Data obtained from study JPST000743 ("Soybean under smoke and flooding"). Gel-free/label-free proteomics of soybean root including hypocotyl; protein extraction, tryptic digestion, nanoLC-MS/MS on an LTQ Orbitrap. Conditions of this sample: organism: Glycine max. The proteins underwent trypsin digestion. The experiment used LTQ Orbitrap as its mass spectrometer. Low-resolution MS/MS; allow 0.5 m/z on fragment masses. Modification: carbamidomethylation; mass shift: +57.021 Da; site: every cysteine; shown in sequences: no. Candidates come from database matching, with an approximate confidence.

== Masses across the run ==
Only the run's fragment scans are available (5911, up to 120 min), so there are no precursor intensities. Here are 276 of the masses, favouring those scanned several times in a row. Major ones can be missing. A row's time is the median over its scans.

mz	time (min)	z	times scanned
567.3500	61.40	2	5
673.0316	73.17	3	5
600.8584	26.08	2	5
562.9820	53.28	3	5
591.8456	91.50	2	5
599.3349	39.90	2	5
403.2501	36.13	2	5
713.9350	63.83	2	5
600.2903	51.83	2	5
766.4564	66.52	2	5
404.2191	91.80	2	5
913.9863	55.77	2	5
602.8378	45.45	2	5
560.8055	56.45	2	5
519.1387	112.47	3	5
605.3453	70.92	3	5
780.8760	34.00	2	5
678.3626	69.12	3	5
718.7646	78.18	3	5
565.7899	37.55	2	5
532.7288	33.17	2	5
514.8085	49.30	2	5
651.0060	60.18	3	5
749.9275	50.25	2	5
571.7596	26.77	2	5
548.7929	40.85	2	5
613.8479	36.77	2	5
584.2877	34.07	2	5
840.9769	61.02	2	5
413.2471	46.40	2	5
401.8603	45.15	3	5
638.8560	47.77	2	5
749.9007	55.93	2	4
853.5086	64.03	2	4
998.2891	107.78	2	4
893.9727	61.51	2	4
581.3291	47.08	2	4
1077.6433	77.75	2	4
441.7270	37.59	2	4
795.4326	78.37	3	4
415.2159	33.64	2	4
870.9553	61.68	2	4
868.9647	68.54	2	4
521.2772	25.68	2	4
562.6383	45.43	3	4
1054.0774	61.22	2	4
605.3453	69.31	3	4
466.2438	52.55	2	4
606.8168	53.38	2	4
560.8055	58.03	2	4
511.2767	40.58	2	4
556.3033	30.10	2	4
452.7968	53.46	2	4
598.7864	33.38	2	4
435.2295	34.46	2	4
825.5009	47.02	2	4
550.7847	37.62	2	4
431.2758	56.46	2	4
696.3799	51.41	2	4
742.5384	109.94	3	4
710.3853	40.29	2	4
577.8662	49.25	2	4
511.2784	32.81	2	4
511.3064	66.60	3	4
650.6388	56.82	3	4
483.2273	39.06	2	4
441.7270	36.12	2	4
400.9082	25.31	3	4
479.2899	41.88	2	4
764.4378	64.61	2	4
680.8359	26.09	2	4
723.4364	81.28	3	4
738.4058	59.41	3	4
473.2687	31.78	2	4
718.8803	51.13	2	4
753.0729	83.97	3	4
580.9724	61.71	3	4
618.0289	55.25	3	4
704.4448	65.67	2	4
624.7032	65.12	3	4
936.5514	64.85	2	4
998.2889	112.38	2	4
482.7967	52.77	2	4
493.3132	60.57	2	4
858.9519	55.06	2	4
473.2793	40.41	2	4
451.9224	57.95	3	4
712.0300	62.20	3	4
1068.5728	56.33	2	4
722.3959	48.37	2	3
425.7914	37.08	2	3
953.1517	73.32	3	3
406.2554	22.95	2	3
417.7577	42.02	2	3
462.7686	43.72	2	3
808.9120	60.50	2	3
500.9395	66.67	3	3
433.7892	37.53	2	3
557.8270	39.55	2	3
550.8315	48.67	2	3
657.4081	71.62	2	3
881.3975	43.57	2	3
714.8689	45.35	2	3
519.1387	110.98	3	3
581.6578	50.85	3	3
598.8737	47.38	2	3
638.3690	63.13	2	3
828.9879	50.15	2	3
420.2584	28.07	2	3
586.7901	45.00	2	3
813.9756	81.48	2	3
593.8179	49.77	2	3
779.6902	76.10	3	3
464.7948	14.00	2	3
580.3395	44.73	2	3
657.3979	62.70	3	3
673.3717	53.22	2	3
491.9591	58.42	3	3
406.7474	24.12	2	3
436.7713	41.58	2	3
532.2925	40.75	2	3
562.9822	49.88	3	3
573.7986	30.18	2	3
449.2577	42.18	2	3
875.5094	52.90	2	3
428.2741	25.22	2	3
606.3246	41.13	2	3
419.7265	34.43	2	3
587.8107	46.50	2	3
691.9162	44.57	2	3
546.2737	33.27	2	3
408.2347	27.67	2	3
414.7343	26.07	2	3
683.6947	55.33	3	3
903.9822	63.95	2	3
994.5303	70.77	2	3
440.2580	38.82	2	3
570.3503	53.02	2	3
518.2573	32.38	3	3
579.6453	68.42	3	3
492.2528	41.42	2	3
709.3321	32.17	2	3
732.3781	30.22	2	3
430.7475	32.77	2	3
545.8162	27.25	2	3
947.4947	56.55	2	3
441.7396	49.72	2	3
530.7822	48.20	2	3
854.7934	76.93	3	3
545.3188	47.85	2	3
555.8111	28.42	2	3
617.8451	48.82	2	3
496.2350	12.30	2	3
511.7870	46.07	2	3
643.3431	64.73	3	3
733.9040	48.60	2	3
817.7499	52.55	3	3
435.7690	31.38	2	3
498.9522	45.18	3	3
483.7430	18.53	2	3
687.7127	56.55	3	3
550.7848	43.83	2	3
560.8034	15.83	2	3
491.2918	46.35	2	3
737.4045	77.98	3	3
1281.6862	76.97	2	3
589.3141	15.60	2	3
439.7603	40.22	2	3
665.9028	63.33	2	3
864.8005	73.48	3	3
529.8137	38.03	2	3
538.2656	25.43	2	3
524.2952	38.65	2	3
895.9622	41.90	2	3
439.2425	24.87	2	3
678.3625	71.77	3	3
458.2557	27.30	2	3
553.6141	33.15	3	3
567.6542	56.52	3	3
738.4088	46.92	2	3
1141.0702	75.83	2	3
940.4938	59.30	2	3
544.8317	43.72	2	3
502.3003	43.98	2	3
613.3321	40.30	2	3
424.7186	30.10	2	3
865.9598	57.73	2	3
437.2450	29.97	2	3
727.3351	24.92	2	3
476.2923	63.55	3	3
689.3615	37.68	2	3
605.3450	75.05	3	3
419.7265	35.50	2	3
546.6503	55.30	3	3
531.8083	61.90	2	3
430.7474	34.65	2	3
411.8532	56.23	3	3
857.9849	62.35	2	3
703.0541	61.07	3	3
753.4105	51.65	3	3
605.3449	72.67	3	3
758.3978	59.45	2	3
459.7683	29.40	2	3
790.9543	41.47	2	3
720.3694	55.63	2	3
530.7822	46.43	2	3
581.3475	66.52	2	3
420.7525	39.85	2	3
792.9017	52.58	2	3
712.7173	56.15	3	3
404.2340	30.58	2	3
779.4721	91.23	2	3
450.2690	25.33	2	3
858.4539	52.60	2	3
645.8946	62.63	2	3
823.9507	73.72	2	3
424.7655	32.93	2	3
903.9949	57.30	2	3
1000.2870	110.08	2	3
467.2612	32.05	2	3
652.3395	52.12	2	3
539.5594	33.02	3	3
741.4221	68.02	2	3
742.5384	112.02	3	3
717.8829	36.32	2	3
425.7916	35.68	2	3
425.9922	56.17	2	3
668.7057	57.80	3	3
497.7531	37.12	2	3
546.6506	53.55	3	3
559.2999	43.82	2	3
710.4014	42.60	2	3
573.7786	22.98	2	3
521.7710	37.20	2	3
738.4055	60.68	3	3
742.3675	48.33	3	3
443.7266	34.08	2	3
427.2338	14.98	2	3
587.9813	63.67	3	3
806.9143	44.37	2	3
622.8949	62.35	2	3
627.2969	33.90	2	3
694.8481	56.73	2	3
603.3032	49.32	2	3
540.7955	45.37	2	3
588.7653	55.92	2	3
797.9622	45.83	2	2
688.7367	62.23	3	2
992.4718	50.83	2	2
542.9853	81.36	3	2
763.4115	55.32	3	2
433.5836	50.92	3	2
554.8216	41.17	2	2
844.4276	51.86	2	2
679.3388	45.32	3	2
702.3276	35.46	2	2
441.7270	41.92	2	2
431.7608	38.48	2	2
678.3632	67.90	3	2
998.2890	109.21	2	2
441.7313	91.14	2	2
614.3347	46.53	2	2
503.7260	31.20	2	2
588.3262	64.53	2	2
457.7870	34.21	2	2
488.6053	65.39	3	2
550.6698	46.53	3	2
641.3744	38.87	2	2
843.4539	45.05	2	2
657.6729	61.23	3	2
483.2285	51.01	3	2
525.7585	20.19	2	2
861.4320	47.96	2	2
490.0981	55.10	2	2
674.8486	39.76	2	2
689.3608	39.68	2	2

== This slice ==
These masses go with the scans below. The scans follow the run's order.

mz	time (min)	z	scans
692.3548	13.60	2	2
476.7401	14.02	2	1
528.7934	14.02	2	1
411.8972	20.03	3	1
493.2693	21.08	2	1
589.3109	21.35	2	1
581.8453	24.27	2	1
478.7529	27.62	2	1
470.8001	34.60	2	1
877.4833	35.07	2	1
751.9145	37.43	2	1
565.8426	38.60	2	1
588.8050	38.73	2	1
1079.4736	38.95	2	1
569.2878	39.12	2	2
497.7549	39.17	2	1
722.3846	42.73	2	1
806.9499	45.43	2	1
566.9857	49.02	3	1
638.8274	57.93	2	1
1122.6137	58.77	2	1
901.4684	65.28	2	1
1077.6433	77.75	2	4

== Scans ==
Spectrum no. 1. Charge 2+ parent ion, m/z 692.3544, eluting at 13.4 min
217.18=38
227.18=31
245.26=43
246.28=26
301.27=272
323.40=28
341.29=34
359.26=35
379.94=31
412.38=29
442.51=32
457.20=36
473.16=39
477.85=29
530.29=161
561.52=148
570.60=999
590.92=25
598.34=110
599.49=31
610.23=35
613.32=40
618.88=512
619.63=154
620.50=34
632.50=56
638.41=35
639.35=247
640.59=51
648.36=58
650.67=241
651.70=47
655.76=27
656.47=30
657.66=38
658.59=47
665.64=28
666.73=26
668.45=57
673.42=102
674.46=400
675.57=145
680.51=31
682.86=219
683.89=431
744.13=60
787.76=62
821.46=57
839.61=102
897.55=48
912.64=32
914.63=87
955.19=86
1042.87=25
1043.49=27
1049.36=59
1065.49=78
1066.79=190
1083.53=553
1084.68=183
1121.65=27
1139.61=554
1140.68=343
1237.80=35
Rank 1: FPPQQQQTQPGK [very strong, 99%]
Annotation: y3 = 301.27 | y5 = 530.29 | y8 = 914.63 | y10 = 1139.61 | y10(2+) = 570.60 | y11(2+) = 618.88 | b2 = 245.26 | b5 = 598.34 | b9 = 1083.53 | y8-17 = 897.55 | y10-18 = 1121.65 | y10-18(2+) = 561.52 | b2-18 = 227.18 | b9-18 = 1065.49 | a2 = 217.18 | b5+i = 599.49 | b9+i = 1084.68 | y10+i = 1140.68

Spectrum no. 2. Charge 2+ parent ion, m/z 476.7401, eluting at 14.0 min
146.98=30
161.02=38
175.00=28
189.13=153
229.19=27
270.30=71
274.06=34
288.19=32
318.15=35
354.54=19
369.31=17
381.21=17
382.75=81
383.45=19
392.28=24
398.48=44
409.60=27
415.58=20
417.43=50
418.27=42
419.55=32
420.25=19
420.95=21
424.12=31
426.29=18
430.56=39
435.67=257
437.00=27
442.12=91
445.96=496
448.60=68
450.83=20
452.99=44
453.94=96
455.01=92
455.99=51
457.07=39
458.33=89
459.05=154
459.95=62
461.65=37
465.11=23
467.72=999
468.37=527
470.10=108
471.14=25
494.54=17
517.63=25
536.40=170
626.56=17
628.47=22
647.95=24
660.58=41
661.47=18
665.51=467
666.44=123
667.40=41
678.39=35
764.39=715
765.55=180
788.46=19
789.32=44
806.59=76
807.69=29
Rank 1: TSVENFQK [very strong, 99%]
Annotation: y4 = 536.40 | y5 = 665.51 | y6 = 764.39 | y6(2+) = 382.75 | b2 = 189.13 | b3 = 288.19 | b4 = 417.43 | b6 = 678.39 | b7 = 806.59 | b3-18 = 270.30 | precursor-18(2+) = 467.72 | y5+i = 666.44 | y6+i = 765.55 | b7+i = 807.69

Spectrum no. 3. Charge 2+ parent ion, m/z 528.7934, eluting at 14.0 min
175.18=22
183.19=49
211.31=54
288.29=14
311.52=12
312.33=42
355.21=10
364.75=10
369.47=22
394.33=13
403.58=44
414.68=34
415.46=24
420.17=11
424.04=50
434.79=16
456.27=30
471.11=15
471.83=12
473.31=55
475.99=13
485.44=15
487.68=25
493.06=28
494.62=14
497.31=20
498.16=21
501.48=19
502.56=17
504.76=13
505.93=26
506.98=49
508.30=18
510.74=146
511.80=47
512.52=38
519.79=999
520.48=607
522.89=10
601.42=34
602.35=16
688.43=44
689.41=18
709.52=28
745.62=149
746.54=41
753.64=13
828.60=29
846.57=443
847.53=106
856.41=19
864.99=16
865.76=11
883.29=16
Rank 1: PLTGSQGQIR [very strong, 99%]
Annotation: y1 = 175.18 | y4 = 473.31 | y5 = 601.42 | y6 = 688.43 | y7 = 745.62 | y8 = 846.57 | y8(2+) = 424.04 | b2 = 211.31 | b3 = 312.33 | b4 = 369.47 | y8-18 = 828.60 | a2 = 183.19 | precursor-18(2+) = 519.79 | y5+i = 602.35 | y6+i = 689.41 | y7+i = 746.54 | y8+i = 847.53

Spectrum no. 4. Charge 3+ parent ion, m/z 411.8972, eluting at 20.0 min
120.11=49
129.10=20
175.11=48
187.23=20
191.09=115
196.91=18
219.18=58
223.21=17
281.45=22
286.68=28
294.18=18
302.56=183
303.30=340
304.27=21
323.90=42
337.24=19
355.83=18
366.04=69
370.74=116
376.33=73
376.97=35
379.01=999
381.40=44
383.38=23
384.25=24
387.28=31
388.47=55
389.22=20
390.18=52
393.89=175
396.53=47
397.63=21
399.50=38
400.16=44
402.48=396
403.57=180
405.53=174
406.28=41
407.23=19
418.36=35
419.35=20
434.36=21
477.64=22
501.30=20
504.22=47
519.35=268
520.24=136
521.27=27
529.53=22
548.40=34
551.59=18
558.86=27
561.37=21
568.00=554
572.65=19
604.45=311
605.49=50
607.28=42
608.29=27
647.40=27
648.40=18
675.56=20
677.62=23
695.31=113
Rank 1: VPAVHGPVVACK [strong, 90%]
Annotation: y8(2+) = 434.36 | y10(2+) = 519.35 | y11(2+) = 568.00 | b5 = 504.22 | b6 = 561.37 | y11(3+) or b8(2+) = 379.01

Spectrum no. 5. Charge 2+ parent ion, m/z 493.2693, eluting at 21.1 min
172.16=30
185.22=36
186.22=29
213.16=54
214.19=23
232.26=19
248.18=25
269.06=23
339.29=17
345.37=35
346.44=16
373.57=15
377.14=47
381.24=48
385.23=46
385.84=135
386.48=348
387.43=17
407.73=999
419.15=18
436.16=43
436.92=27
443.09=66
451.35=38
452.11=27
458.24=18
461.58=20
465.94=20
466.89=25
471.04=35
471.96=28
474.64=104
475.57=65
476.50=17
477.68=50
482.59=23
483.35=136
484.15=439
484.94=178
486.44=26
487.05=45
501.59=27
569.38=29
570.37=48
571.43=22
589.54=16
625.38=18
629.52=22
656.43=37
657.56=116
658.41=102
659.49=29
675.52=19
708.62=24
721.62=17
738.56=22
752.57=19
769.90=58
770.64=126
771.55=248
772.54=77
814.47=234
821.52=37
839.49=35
Rank 1: GNPQDLITK [very strong, 99%]
Annotation: y2 = 248.18 | y7 = 814.47 | y7(2+) = 407.73 | b2 = 172.16 | b3 = 269.06 | b7 = 738.56 | b8 = 839.49 | b8-18 = 821.52 | precursor-18(2+) = 484.15

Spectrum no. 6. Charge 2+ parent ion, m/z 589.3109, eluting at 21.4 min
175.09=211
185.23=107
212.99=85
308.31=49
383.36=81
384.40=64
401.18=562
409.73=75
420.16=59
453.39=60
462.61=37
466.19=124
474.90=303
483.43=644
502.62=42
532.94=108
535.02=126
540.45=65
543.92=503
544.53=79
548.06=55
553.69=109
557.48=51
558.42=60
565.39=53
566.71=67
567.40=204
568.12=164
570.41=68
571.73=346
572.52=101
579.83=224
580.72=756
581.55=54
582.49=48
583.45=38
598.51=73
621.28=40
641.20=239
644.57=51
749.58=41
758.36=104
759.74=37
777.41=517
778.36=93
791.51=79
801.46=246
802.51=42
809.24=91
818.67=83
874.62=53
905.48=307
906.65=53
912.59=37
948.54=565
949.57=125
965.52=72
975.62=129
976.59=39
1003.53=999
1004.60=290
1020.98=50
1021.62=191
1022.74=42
Rank 1: LVFCTRPER [very strong, 99%]
Annotation: y1 = 175.09 | y3 = 401.18 | y4 = 557.48 | y6(2+) = 409.73 | y7 = 965.52 | y7(2+) = 483.43 | y8(2+) = 532.94 | b2 = 212.99 | b5 = 621.28 | b6 = 777.41 | b7 = 874.62 | b8 = 1003.53 | a2 = 185.23 | precursor-18(2+) = 580.72 | b6+i = 778.36 | b8+i = 1004.60

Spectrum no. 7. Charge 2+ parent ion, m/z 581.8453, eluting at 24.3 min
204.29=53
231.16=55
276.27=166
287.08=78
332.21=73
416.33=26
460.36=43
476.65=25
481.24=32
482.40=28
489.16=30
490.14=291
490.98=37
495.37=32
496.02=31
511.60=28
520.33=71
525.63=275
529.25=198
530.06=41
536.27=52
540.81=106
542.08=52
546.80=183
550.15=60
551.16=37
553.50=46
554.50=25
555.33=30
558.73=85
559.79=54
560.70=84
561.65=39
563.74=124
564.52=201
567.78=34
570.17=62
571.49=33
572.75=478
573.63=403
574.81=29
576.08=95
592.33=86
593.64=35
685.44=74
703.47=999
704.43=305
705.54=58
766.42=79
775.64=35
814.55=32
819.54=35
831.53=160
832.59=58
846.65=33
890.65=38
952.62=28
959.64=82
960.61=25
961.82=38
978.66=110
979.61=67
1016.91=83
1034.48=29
Rank 1: IAFKPTSTIGK [very strong, 99%]
Annotation: y2 = 204.29 | y7 = 703.47 | y8 = 831.53 | y8(2+) = 416.33 | y9 = 978.66 | y9(2+) = 490.14 | y10(2+) = 525.63 | b3 = 332.21 | b4 = 460.36 | b8 = 846.65 | b9 = 959.64 | y7-18 = 685.44 | y8-17 = 814.55 | precursor-18(2+) = 572.75 | y7+i = 704.43 | y8+i = 832.59 | y9+i = 979.61

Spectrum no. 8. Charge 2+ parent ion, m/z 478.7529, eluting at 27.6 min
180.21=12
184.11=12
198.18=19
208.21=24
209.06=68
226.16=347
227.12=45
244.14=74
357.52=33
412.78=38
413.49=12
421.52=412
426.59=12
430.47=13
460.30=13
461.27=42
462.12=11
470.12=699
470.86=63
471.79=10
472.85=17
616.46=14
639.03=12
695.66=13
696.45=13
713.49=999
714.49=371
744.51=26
Rank 1: DKPWWPK [very strong, 99%]
Annotation: y5 = 713.49 | y6(2+) = 421.52 | b2-18 or y2-18 = 226.16 | precursor-18(2+) = 470.12 | y5+i = 714.49

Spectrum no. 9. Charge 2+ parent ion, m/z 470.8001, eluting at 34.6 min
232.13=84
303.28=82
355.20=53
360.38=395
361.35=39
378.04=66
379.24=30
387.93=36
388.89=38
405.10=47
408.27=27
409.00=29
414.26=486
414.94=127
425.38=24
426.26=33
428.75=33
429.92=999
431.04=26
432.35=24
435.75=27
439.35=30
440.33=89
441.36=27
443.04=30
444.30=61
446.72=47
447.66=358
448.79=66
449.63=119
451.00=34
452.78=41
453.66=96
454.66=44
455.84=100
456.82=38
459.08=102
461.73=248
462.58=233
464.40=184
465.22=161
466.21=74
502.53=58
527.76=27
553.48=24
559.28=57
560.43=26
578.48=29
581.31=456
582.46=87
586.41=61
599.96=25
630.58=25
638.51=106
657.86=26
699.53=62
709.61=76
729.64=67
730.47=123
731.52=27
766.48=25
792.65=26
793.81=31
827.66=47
Rank 1: AAVLILGAGR [weak, 55%]
Annotation: y2 = 232.13 | y3 = 303.28 | y4 = 360.38 | y6 = 586.41 | y7 = 699.53 | b4 = 355.20 | b6 = 581.31 | b7 = 638.51 | b8 = 709.61 | b9 = 766.48 | a5 = 440.33 | precursor-18(2+) = 461.73 | y4+i = 361.35 | b6+i = 582.46

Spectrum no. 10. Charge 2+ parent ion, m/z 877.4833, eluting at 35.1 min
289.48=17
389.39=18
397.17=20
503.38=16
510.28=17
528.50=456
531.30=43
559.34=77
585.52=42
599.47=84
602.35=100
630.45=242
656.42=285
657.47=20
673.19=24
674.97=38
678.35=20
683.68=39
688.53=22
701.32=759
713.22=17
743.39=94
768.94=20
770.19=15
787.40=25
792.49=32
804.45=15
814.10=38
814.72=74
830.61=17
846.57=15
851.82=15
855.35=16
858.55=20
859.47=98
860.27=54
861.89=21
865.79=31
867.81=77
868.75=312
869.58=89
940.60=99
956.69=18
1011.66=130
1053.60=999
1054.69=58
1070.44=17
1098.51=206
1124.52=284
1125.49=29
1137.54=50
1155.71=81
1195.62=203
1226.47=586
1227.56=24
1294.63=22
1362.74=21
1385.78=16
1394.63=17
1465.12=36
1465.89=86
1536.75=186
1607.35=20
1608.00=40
Rank 1: FAVAAVAAPAAASGAPAAAAK [very strong, 99%]
Annotation: y6 = 528.50 | y7 = 599.47 | y8 = 656.42 | y9 = 743.39 | y13 = 1053.60 | y14 = 1124.52 | y15 = 1195.62 | y16 = 1294.63 | b6 = 559.34 | b7 = 630.45 | b8 = 701.32 | b11 = 940.60 | b12 = 1011.66 | b13 = 1098.51 | b14 = 1155.71 | b15 = 1226.47 | b18 = 1465.89 | b19 = 1536.75 | b20 = 1608.00 | b14-18 = 1137.54 | a6 = 531.30 | a7 = 602.35 | precursor-18(2+) = 868.75 | y8+i = 657.47 | y13+i = 1054.69 | y14+i = 1125.49 | b15+i = 1227.56

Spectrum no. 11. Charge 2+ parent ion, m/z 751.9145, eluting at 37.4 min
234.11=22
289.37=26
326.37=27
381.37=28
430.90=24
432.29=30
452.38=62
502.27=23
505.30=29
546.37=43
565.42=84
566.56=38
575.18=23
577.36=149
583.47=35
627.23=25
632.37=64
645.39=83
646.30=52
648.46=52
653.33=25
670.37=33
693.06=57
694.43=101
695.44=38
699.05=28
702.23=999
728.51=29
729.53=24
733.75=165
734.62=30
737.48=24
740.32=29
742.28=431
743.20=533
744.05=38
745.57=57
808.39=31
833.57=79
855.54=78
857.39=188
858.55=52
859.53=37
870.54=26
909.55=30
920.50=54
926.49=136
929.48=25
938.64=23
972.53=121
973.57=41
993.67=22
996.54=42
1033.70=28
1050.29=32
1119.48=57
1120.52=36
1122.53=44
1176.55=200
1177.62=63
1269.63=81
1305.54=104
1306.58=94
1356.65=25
Rank 1: VLEQLSGQAPVFSK [very strong, 99%]
Annotation: y2 = 234.11 | y3 = 381.37 | y5 = 577.36 | y6 = 648.46 | y8 = 833.57 | y9 = 920.50 | y10 = 1033.70 | y13(2+) = 702.23 | b5 = 583.47 | b6 = 670.37 | b8 = 855.54 | b9 = 926.49 | b11 = 1122.53 | b12 = 1269.63 | b13 = 1356.65 | b5-18 = 565.42 | b6-17 = 653.33 | b9-17 = 909.55 | precursor-18(2+) = 743.20 | b5-18+i = 566.56

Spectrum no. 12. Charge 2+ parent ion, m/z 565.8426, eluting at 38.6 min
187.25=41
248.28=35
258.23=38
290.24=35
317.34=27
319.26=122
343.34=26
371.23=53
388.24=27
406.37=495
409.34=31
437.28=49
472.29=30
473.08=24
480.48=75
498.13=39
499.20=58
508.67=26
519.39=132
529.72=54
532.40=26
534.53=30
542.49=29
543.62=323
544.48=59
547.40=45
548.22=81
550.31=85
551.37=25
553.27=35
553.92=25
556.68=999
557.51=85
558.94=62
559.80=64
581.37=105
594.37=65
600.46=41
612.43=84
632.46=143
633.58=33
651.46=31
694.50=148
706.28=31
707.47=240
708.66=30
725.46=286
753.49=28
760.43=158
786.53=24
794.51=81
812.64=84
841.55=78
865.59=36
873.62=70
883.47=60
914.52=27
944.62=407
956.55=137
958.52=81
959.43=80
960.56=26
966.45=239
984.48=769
Rank 1: SVALQLISATK [very strong, 99%]
Annotation: y2 = 248.28 | y3 = 319.26 | y4 = 406.37 | y5 = 519.39 | y6 = 632.46 | y7 = 760.43 | y8 = 873.62 | y9 = 944.62 | b2 = 187.25 | b3 = 258.23 | b4 = 371.23 | b6 = 612.43 | b7 = 725.46 | b8 = 812.64 | b10 = 984.48 | y4-18 = 388.24 | b6-18 = 594.37 | b7-18 = 707.47 | b8-18 = 794.51 | b9-18 = 865.59 | a4 = 343.34 | precursor-18(2+) = 556.68 | y6+i = 633.58 | b7-18+i = 708.66

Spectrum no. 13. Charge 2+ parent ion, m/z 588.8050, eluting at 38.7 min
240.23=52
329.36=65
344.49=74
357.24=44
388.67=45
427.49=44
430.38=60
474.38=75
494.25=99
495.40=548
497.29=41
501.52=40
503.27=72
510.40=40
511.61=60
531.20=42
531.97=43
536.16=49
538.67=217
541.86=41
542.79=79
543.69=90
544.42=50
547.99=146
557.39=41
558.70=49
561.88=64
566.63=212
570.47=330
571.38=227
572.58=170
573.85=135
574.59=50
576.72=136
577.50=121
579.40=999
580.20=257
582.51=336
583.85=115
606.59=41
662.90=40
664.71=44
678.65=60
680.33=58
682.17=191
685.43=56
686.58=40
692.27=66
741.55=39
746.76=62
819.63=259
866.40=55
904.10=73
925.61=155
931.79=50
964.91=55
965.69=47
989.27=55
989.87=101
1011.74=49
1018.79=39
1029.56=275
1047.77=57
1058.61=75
Rank 1: VSGIHWWYK with an M+1 precursor [very strong, 99%]
Annotation: y4 = 682.17 | y5 = 819.63 | y7(2+) = 495.40 | b4 = 357.24 | b5 = 494.25 | b6 = 680.33 | b7 = 866.40 | b8 = 1029.56 | y8-18 = 1058.61 | precursor-18(2+) = 579.40

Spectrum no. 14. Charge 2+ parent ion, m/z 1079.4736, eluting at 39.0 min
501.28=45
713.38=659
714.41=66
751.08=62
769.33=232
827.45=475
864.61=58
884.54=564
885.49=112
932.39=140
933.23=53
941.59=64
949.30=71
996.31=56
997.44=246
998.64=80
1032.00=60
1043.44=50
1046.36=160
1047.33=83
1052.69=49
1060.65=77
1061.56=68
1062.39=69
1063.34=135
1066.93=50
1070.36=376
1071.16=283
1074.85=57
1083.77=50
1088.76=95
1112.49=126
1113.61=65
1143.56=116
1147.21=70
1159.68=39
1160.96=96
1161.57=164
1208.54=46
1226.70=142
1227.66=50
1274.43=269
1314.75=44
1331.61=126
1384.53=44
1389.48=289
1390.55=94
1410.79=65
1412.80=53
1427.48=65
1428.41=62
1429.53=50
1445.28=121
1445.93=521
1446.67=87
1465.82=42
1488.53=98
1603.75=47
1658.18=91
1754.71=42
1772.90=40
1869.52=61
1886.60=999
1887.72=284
Rank 1: IYDYDVYNDLGNPDGGDPR [very strong, 99%]
Annotation: y5 = 501.28 | y7 = 713.38 | y8 = 827.45 | y9 = 884.54 | y10 = 997.44 | y11 = 1112.49 | y12 = 1226.70 | y13 = 1389.48 | y14 = 1488.53 | y15 = 1603.75 | y17(2+) = 941.59 | b6 = 769.33 | b7 = 932.39 | b8 = 1046.36 | b9 = 1161.57 | b10 = 1274.43 | b11 = 1331.61 | b12 = 1445.93 | b17 = 1886.60 | y12-18 = 1208.54 | b9-18 = 1143.56 | b12-18 = 1427.48 | b16-17 = 1754.71 | precursor-18(2+) = 1070.36 | y7+i = 714.41 | y9+i = 885.49 | b7+i = 933.23 | y10+i = 998.64 | b8+i = 1047.33 | y11+i = 1113.61 | y12+i = 1227.66 | y13+i = 1390.55 | b12-18+i = 1428.41 | b17+i = 1887.72

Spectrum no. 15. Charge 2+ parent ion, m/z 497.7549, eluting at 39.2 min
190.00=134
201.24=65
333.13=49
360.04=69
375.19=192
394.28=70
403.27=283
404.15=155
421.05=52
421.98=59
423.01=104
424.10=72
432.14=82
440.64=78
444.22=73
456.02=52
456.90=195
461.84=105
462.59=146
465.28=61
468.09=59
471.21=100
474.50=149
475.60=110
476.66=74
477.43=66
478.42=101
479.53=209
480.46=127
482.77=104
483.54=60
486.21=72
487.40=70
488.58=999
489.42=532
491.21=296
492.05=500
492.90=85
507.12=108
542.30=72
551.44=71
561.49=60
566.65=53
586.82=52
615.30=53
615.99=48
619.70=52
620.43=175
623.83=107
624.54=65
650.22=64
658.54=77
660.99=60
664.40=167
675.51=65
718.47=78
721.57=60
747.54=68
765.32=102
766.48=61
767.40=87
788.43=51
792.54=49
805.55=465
Rank 1: [+42.0106]-M[+15.9949]FGIIGGNK [moderate, 65%] or [+42.0106]-M[+15.9949]FGILGGNK [very weak, 25%]
Mass alone cannot separate the I and L versions.
Annotation (best match): y4 = 375.19 | y7 = 658.54 | y8 = 805.55 | y8(2+) = 403.27 | b1 = 190.00 | b3 = 394.28 | b4 = 507.12 | b5 = 620.43 | y5-17 = 471.21 | y8-17 = 788.43

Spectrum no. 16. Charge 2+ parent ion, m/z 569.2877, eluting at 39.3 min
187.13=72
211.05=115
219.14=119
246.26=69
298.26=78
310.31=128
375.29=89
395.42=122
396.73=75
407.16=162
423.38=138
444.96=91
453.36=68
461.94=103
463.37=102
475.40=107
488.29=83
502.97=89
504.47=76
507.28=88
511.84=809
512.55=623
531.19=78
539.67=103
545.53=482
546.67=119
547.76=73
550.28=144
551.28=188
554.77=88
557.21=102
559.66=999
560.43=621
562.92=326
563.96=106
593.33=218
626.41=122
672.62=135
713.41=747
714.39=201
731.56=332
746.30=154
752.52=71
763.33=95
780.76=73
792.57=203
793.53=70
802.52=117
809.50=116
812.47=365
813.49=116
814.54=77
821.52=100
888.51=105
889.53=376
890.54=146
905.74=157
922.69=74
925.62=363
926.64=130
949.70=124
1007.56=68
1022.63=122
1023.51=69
Rank 1: STFAWGLEAR [very strong, 99%]
Annotation: y2 = 246.26 | y3 = 375.29 | y4 = 488.29 | y5 = 545.53 | y6 = 731.56 | y7 = 802.52 | y8 = 949.70 | y8(2+) = 475.40 | b4 = 407.16 | b5 = 593.33 | b7 = 763.33 | y5+i = 546.67

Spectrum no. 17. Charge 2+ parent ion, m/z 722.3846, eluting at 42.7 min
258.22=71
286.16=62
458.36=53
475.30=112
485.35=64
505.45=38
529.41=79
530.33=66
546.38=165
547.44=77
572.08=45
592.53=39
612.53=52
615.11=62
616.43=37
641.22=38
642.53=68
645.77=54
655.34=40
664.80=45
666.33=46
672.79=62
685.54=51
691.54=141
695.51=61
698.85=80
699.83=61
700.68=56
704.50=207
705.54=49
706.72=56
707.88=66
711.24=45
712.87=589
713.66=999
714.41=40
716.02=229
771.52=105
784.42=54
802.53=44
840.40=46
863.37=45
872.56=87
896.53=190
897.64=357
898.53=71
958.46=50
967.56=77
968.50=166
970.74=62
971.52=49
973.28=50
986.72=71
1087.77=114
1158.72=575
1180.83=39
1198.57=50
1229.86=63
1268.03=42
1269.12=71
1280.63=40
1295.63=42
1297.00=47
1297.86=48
Rank 1: WVATNTEPWLVK [very strong, 99%]
Annotation: y5 = 642.53 | y6 = 771.52 | y7 = 872.56 | y8 = 986.72 | y9 = 1087.77 | y10 = 1158.72 | b2 = 286.16 | b4 = 458.36 | b7 = 802.53 | b10 = 1198.57 | b11 = 1297.86 | b6-18 = 655.34 | b7-18 = 784.42 | a2 = 258.22 | precursor-18(2+) = 713.66

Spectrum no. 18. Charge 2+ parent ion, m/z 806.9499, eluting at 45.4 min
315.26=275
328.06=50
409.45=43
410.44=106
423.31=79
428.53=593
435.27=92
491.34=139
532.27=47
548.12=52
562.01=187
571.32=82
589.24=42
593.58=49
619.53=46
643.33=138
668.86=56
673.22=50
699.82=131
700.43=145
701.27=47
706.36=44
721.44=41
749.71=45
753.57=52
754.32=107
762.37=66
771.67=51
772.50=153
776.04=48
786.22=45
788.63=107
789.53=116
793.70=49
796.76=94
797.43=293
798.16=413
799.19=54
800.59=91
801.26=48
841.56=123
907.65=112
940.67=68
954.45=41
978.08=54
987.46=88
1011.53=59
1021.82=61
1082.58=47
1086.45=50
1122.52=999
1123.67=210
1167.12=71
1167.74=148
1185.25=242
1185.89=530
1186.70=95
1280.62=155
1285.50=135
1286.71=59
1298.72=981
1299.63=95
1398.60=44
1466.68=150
Rank 1: SAGDLSAAVSQVVLPAK [very strong, 99%]
Annotation: y3 = 315.26 | y4 = 428.53 | y8 = 841.56 | y9 = 940.67 | y10 = 1011.53 | y11 = 1082.58 | y14(2+) = 699.82 | b8 = 673.22 | b9 = 772.50 | b11 = 987.46 | b12 = 1086.45 | b13 = 1185.89 | b14 = 1298.72 | b16 = 1466.68 | y4-18 = 410.44 | b13-18 = 1167.74 | b14-18 = 1280.62 | b9-18 or y7 = 754.32 | precursor-18(2+) = 798.16 | b13+i = 1186.70 | b14+i = 1299.63

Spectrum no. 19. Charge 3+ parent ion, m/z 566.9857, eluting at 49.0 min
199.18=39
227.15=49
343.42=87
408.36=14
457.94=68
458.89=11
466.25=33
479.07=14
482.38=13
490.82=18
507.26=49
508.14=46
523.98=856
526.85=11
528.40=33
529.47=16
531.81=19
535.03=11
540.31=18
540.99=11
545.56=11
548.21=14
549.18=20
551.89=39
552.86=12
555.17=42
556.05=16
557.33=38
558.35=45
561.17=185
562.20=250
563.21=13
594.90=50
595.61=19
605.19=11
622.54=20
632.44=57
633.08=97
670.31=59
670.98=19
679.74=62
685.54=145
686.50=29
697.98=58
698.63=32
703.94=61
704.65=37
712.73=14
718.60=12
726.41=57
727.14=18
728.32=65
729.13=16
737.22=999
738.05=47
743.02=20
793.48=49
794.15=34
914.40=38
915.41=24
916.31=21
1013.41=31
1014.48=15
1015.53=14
Rank 1: LLDQSSVTHLFPITK [moderate, 75%] or LLDNTSVTHLFPITK [very weak, 15%]
More than one peptide fits the precursor and some of the fragments.
Annotation (best match): y9(2+) = 528.40 | y13(2+) = 737.22 | y14(2+) = 793.48 | b2 = 227.15 | b5 = 557.33 | y3-18 = 343.42 | a2 = 199.18 | precursor-18(3+) = 561.17

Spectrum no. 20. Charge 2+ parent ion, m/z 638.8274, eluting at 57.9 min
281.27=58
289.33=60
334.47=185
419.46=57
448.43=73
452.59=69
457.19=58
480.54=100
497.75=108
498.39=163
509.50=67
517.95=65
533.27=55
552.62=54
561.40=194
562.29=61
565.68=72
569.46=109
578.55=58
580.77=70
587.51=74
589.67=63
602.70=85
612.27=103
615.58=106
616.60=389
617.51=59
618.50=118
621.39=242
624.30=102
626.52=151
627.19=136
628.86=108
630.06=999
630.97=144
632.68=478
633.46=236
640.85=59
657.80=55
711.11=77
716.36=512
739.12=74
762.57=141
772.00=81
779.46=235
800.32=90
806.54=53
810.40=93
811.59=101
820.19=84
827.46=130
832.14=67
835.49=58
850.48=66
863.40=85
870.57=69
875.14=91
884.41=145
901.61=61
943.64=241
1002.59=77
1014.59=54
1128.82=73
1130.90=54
Rank 1: WFNLFATQLH [very strong, 98%]
Annotation: y4 = 498.39 | y5 = 569.46 | y6 = 716.36 | y8 = 943.64 | b3 = 448.43 | b4 = 561.40 | b6 = 779.46 | y7-18 = 811.59 | precursor-18(2+) = 630.06 | b4+i = 562.29

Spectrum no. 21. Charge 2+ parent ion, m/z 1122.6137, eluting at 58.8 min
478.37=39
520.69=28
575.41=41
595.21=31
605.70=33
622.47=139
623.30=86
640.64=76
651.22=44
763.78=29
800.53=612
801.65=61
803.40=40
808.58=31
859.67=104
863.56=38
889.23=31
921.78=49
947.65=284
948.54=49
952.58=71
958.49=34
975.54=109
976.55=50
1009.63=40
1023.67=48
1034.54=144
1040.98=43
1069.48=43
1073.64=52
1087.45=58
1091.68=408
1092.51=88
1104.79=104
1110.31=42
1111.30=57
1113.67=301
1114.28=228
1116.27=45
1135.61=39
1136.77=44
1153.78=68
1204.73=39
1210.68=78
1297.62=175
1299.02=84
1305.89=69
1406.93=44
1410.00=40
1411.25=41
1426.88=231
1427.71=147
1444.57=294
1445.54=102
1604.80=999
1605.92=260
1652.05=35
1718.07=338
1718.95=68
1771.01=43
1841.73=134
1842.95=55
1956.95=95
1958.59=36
Rank 1: LNLSVLPTTTIGSFPQTADLR [very strong, 99%]
Annotation: y5 = 575.41 | y7 = 800.53 | y8 = 947.65 | y9 = 1034.54 | y10 = 1091.68 | y11 = 1204.73 | y15 = 1604.80 | y16 = 1718.07 | y16(2+) = 859.67 | y18(2+) = 952.58 | b11 = 1153.78 | b12 = 1210.68 | b13 = 1297.62 | b14 = 1444.57 | b17 = 1771.01 | b18 = 1841.73 | b19 = 1956.95 | y10-18 = 1073.64 | b6-18 = 622.47 | b10-17 = 1023.67 | b11-18 = 1135.61 | b11-17 = 1136.77 | b14-18 = 1426.88 | b16-18 = 1652.05 | precursor-18(2+) = 1113.67 | y7+i = 801.65 | y8+i = 948.54 | y10+i = 1092.51 | b14-18+i = 1427.71 | b14+i = 1445.54 | y15+i = 1605.92 | y16+i = 1718.95

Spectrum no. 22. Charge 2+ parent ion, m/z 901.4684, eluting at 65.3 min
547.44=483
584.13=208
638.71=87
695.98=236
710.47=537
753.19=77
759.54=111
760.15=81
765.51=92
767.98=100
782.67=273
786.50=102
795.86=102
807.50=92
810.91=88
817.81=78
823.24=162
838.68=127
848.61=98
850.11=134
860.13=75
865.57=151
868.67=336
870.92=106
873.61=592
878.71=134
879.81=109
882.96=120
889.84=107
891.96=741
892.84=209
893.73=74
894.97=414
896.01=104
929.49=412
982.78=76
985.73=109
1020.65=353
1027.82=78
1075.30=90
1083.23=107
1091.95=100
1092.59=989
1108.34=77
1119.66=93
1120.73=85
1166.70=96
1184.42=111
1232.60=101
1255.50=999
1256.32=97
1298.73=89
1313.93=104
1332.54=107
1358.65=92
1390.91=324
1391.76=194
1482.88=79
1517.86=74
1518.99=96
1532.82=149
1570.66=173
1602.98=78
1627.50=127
Rank 1: NALAEALVFYYPFAGR [very strong, 99%]
Annotation: y5 = 547.44 | y6 = 710.47 | y7 = 873.61 | y8 = 1020.65 | y9 = 1119.66 | y10 = 1232.60 | b8 = 782.67 | b9 = 929.49 | b10 = 1092.59 | b11 = 1255.50 | b14 = 1570.66 | b8-17 = 765.51 | b13-17 = 1482.88 | b11+i = 1256.32

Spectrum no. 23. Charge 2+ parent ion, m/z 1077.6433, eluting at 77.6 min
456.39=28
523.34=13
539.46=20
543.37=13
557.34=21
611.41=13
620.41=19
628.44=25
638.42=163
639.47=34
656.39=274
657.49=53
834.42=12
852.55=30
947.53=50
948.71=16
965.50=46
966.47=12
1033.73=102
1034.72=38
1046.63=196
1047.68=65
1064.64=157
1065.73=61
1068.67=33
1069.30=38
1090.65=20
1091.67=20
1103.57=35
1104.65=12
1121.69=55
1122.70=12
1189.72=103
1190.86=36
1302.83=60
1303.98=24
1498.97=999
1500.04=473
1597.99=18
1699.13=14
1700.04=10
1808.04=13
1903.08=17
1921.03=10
Rank 1: ALGVDTVPVLVGPVTYLLLSK [strong, 90%]
Annotation: y9 = 1033.73 | y10 = 1090.65 | y11 = 1189.72 | y12 = 1302.83 | y14 = 1498.97 | b5 = 456.39 | b6 = 557.34 | b7 = 656.39 | b9 = 852.55 | b10 = 965.50 | b11 = 1064.64 | b12 = 1121.69 | b18 = 1808.04 | b7-18 = 638.42 | b10-18 = 947.53 | b11-18 = 1046.63 | b12-18 = 1103.57 | a7 = 628.44 | precursor-18(2+) = 1068.67 | b7-18+i = 639.47 | b7+i = 657.49 | b10-18+i = 948.71 | b10+i = 966.47 | y9+i = 1034.72 | b11+i = 1065.73 | b12+i = 1122.70 | y11+i = 1190.86 | y12+i = 1303.98 | y14+i = 1500.04

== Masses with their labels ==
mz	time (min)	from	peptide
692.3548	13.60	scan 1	FPPQQQQTQPGK
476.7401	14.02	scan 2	TSVENFQK
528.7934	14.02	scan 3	PLTGSQGQIR
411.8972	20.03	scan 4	VPAVHGPVVACK
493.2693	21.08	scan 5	GNPQDLITK
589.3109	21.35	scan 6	LVFCTRPER
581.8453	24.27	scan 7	IAFKPTSTIGK
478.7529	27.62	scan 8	DKPWWPK
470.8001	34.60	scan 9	AAVLILGAGR (uncertain)
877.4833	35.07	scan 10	FAVAAVAAPAAASGAPAAAAK
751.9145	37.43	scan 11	VLEQLSGQAPVFSK
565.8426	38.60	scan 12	SVALQLISATK
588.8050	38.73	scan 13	VSGIHWWYK with an M+1 precursor
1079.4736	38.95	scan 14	IYDYDVYNDLGNPDGGDPR
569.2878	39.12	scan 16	STFAWGLEAR
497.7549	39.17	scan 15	[+42.0106]-M[+15.9949]FGIIGGNK (I or L uncertain)
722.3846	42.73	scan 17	WVATNTEPWLVK
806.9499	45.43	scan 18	SAGDLSAAVSQVVLPAK
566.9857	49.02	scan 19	LLDQSSVTHLFPITK (uncertain)
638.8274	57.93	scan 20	WFNLFATQLH
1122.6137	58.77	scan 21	LNLSVLPTTTIGSFPQTADLR
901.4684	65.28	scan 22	NALAEALVFYYPFAGR
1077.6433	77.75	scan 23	ALGVDTVPVLVGPVTYLLLSK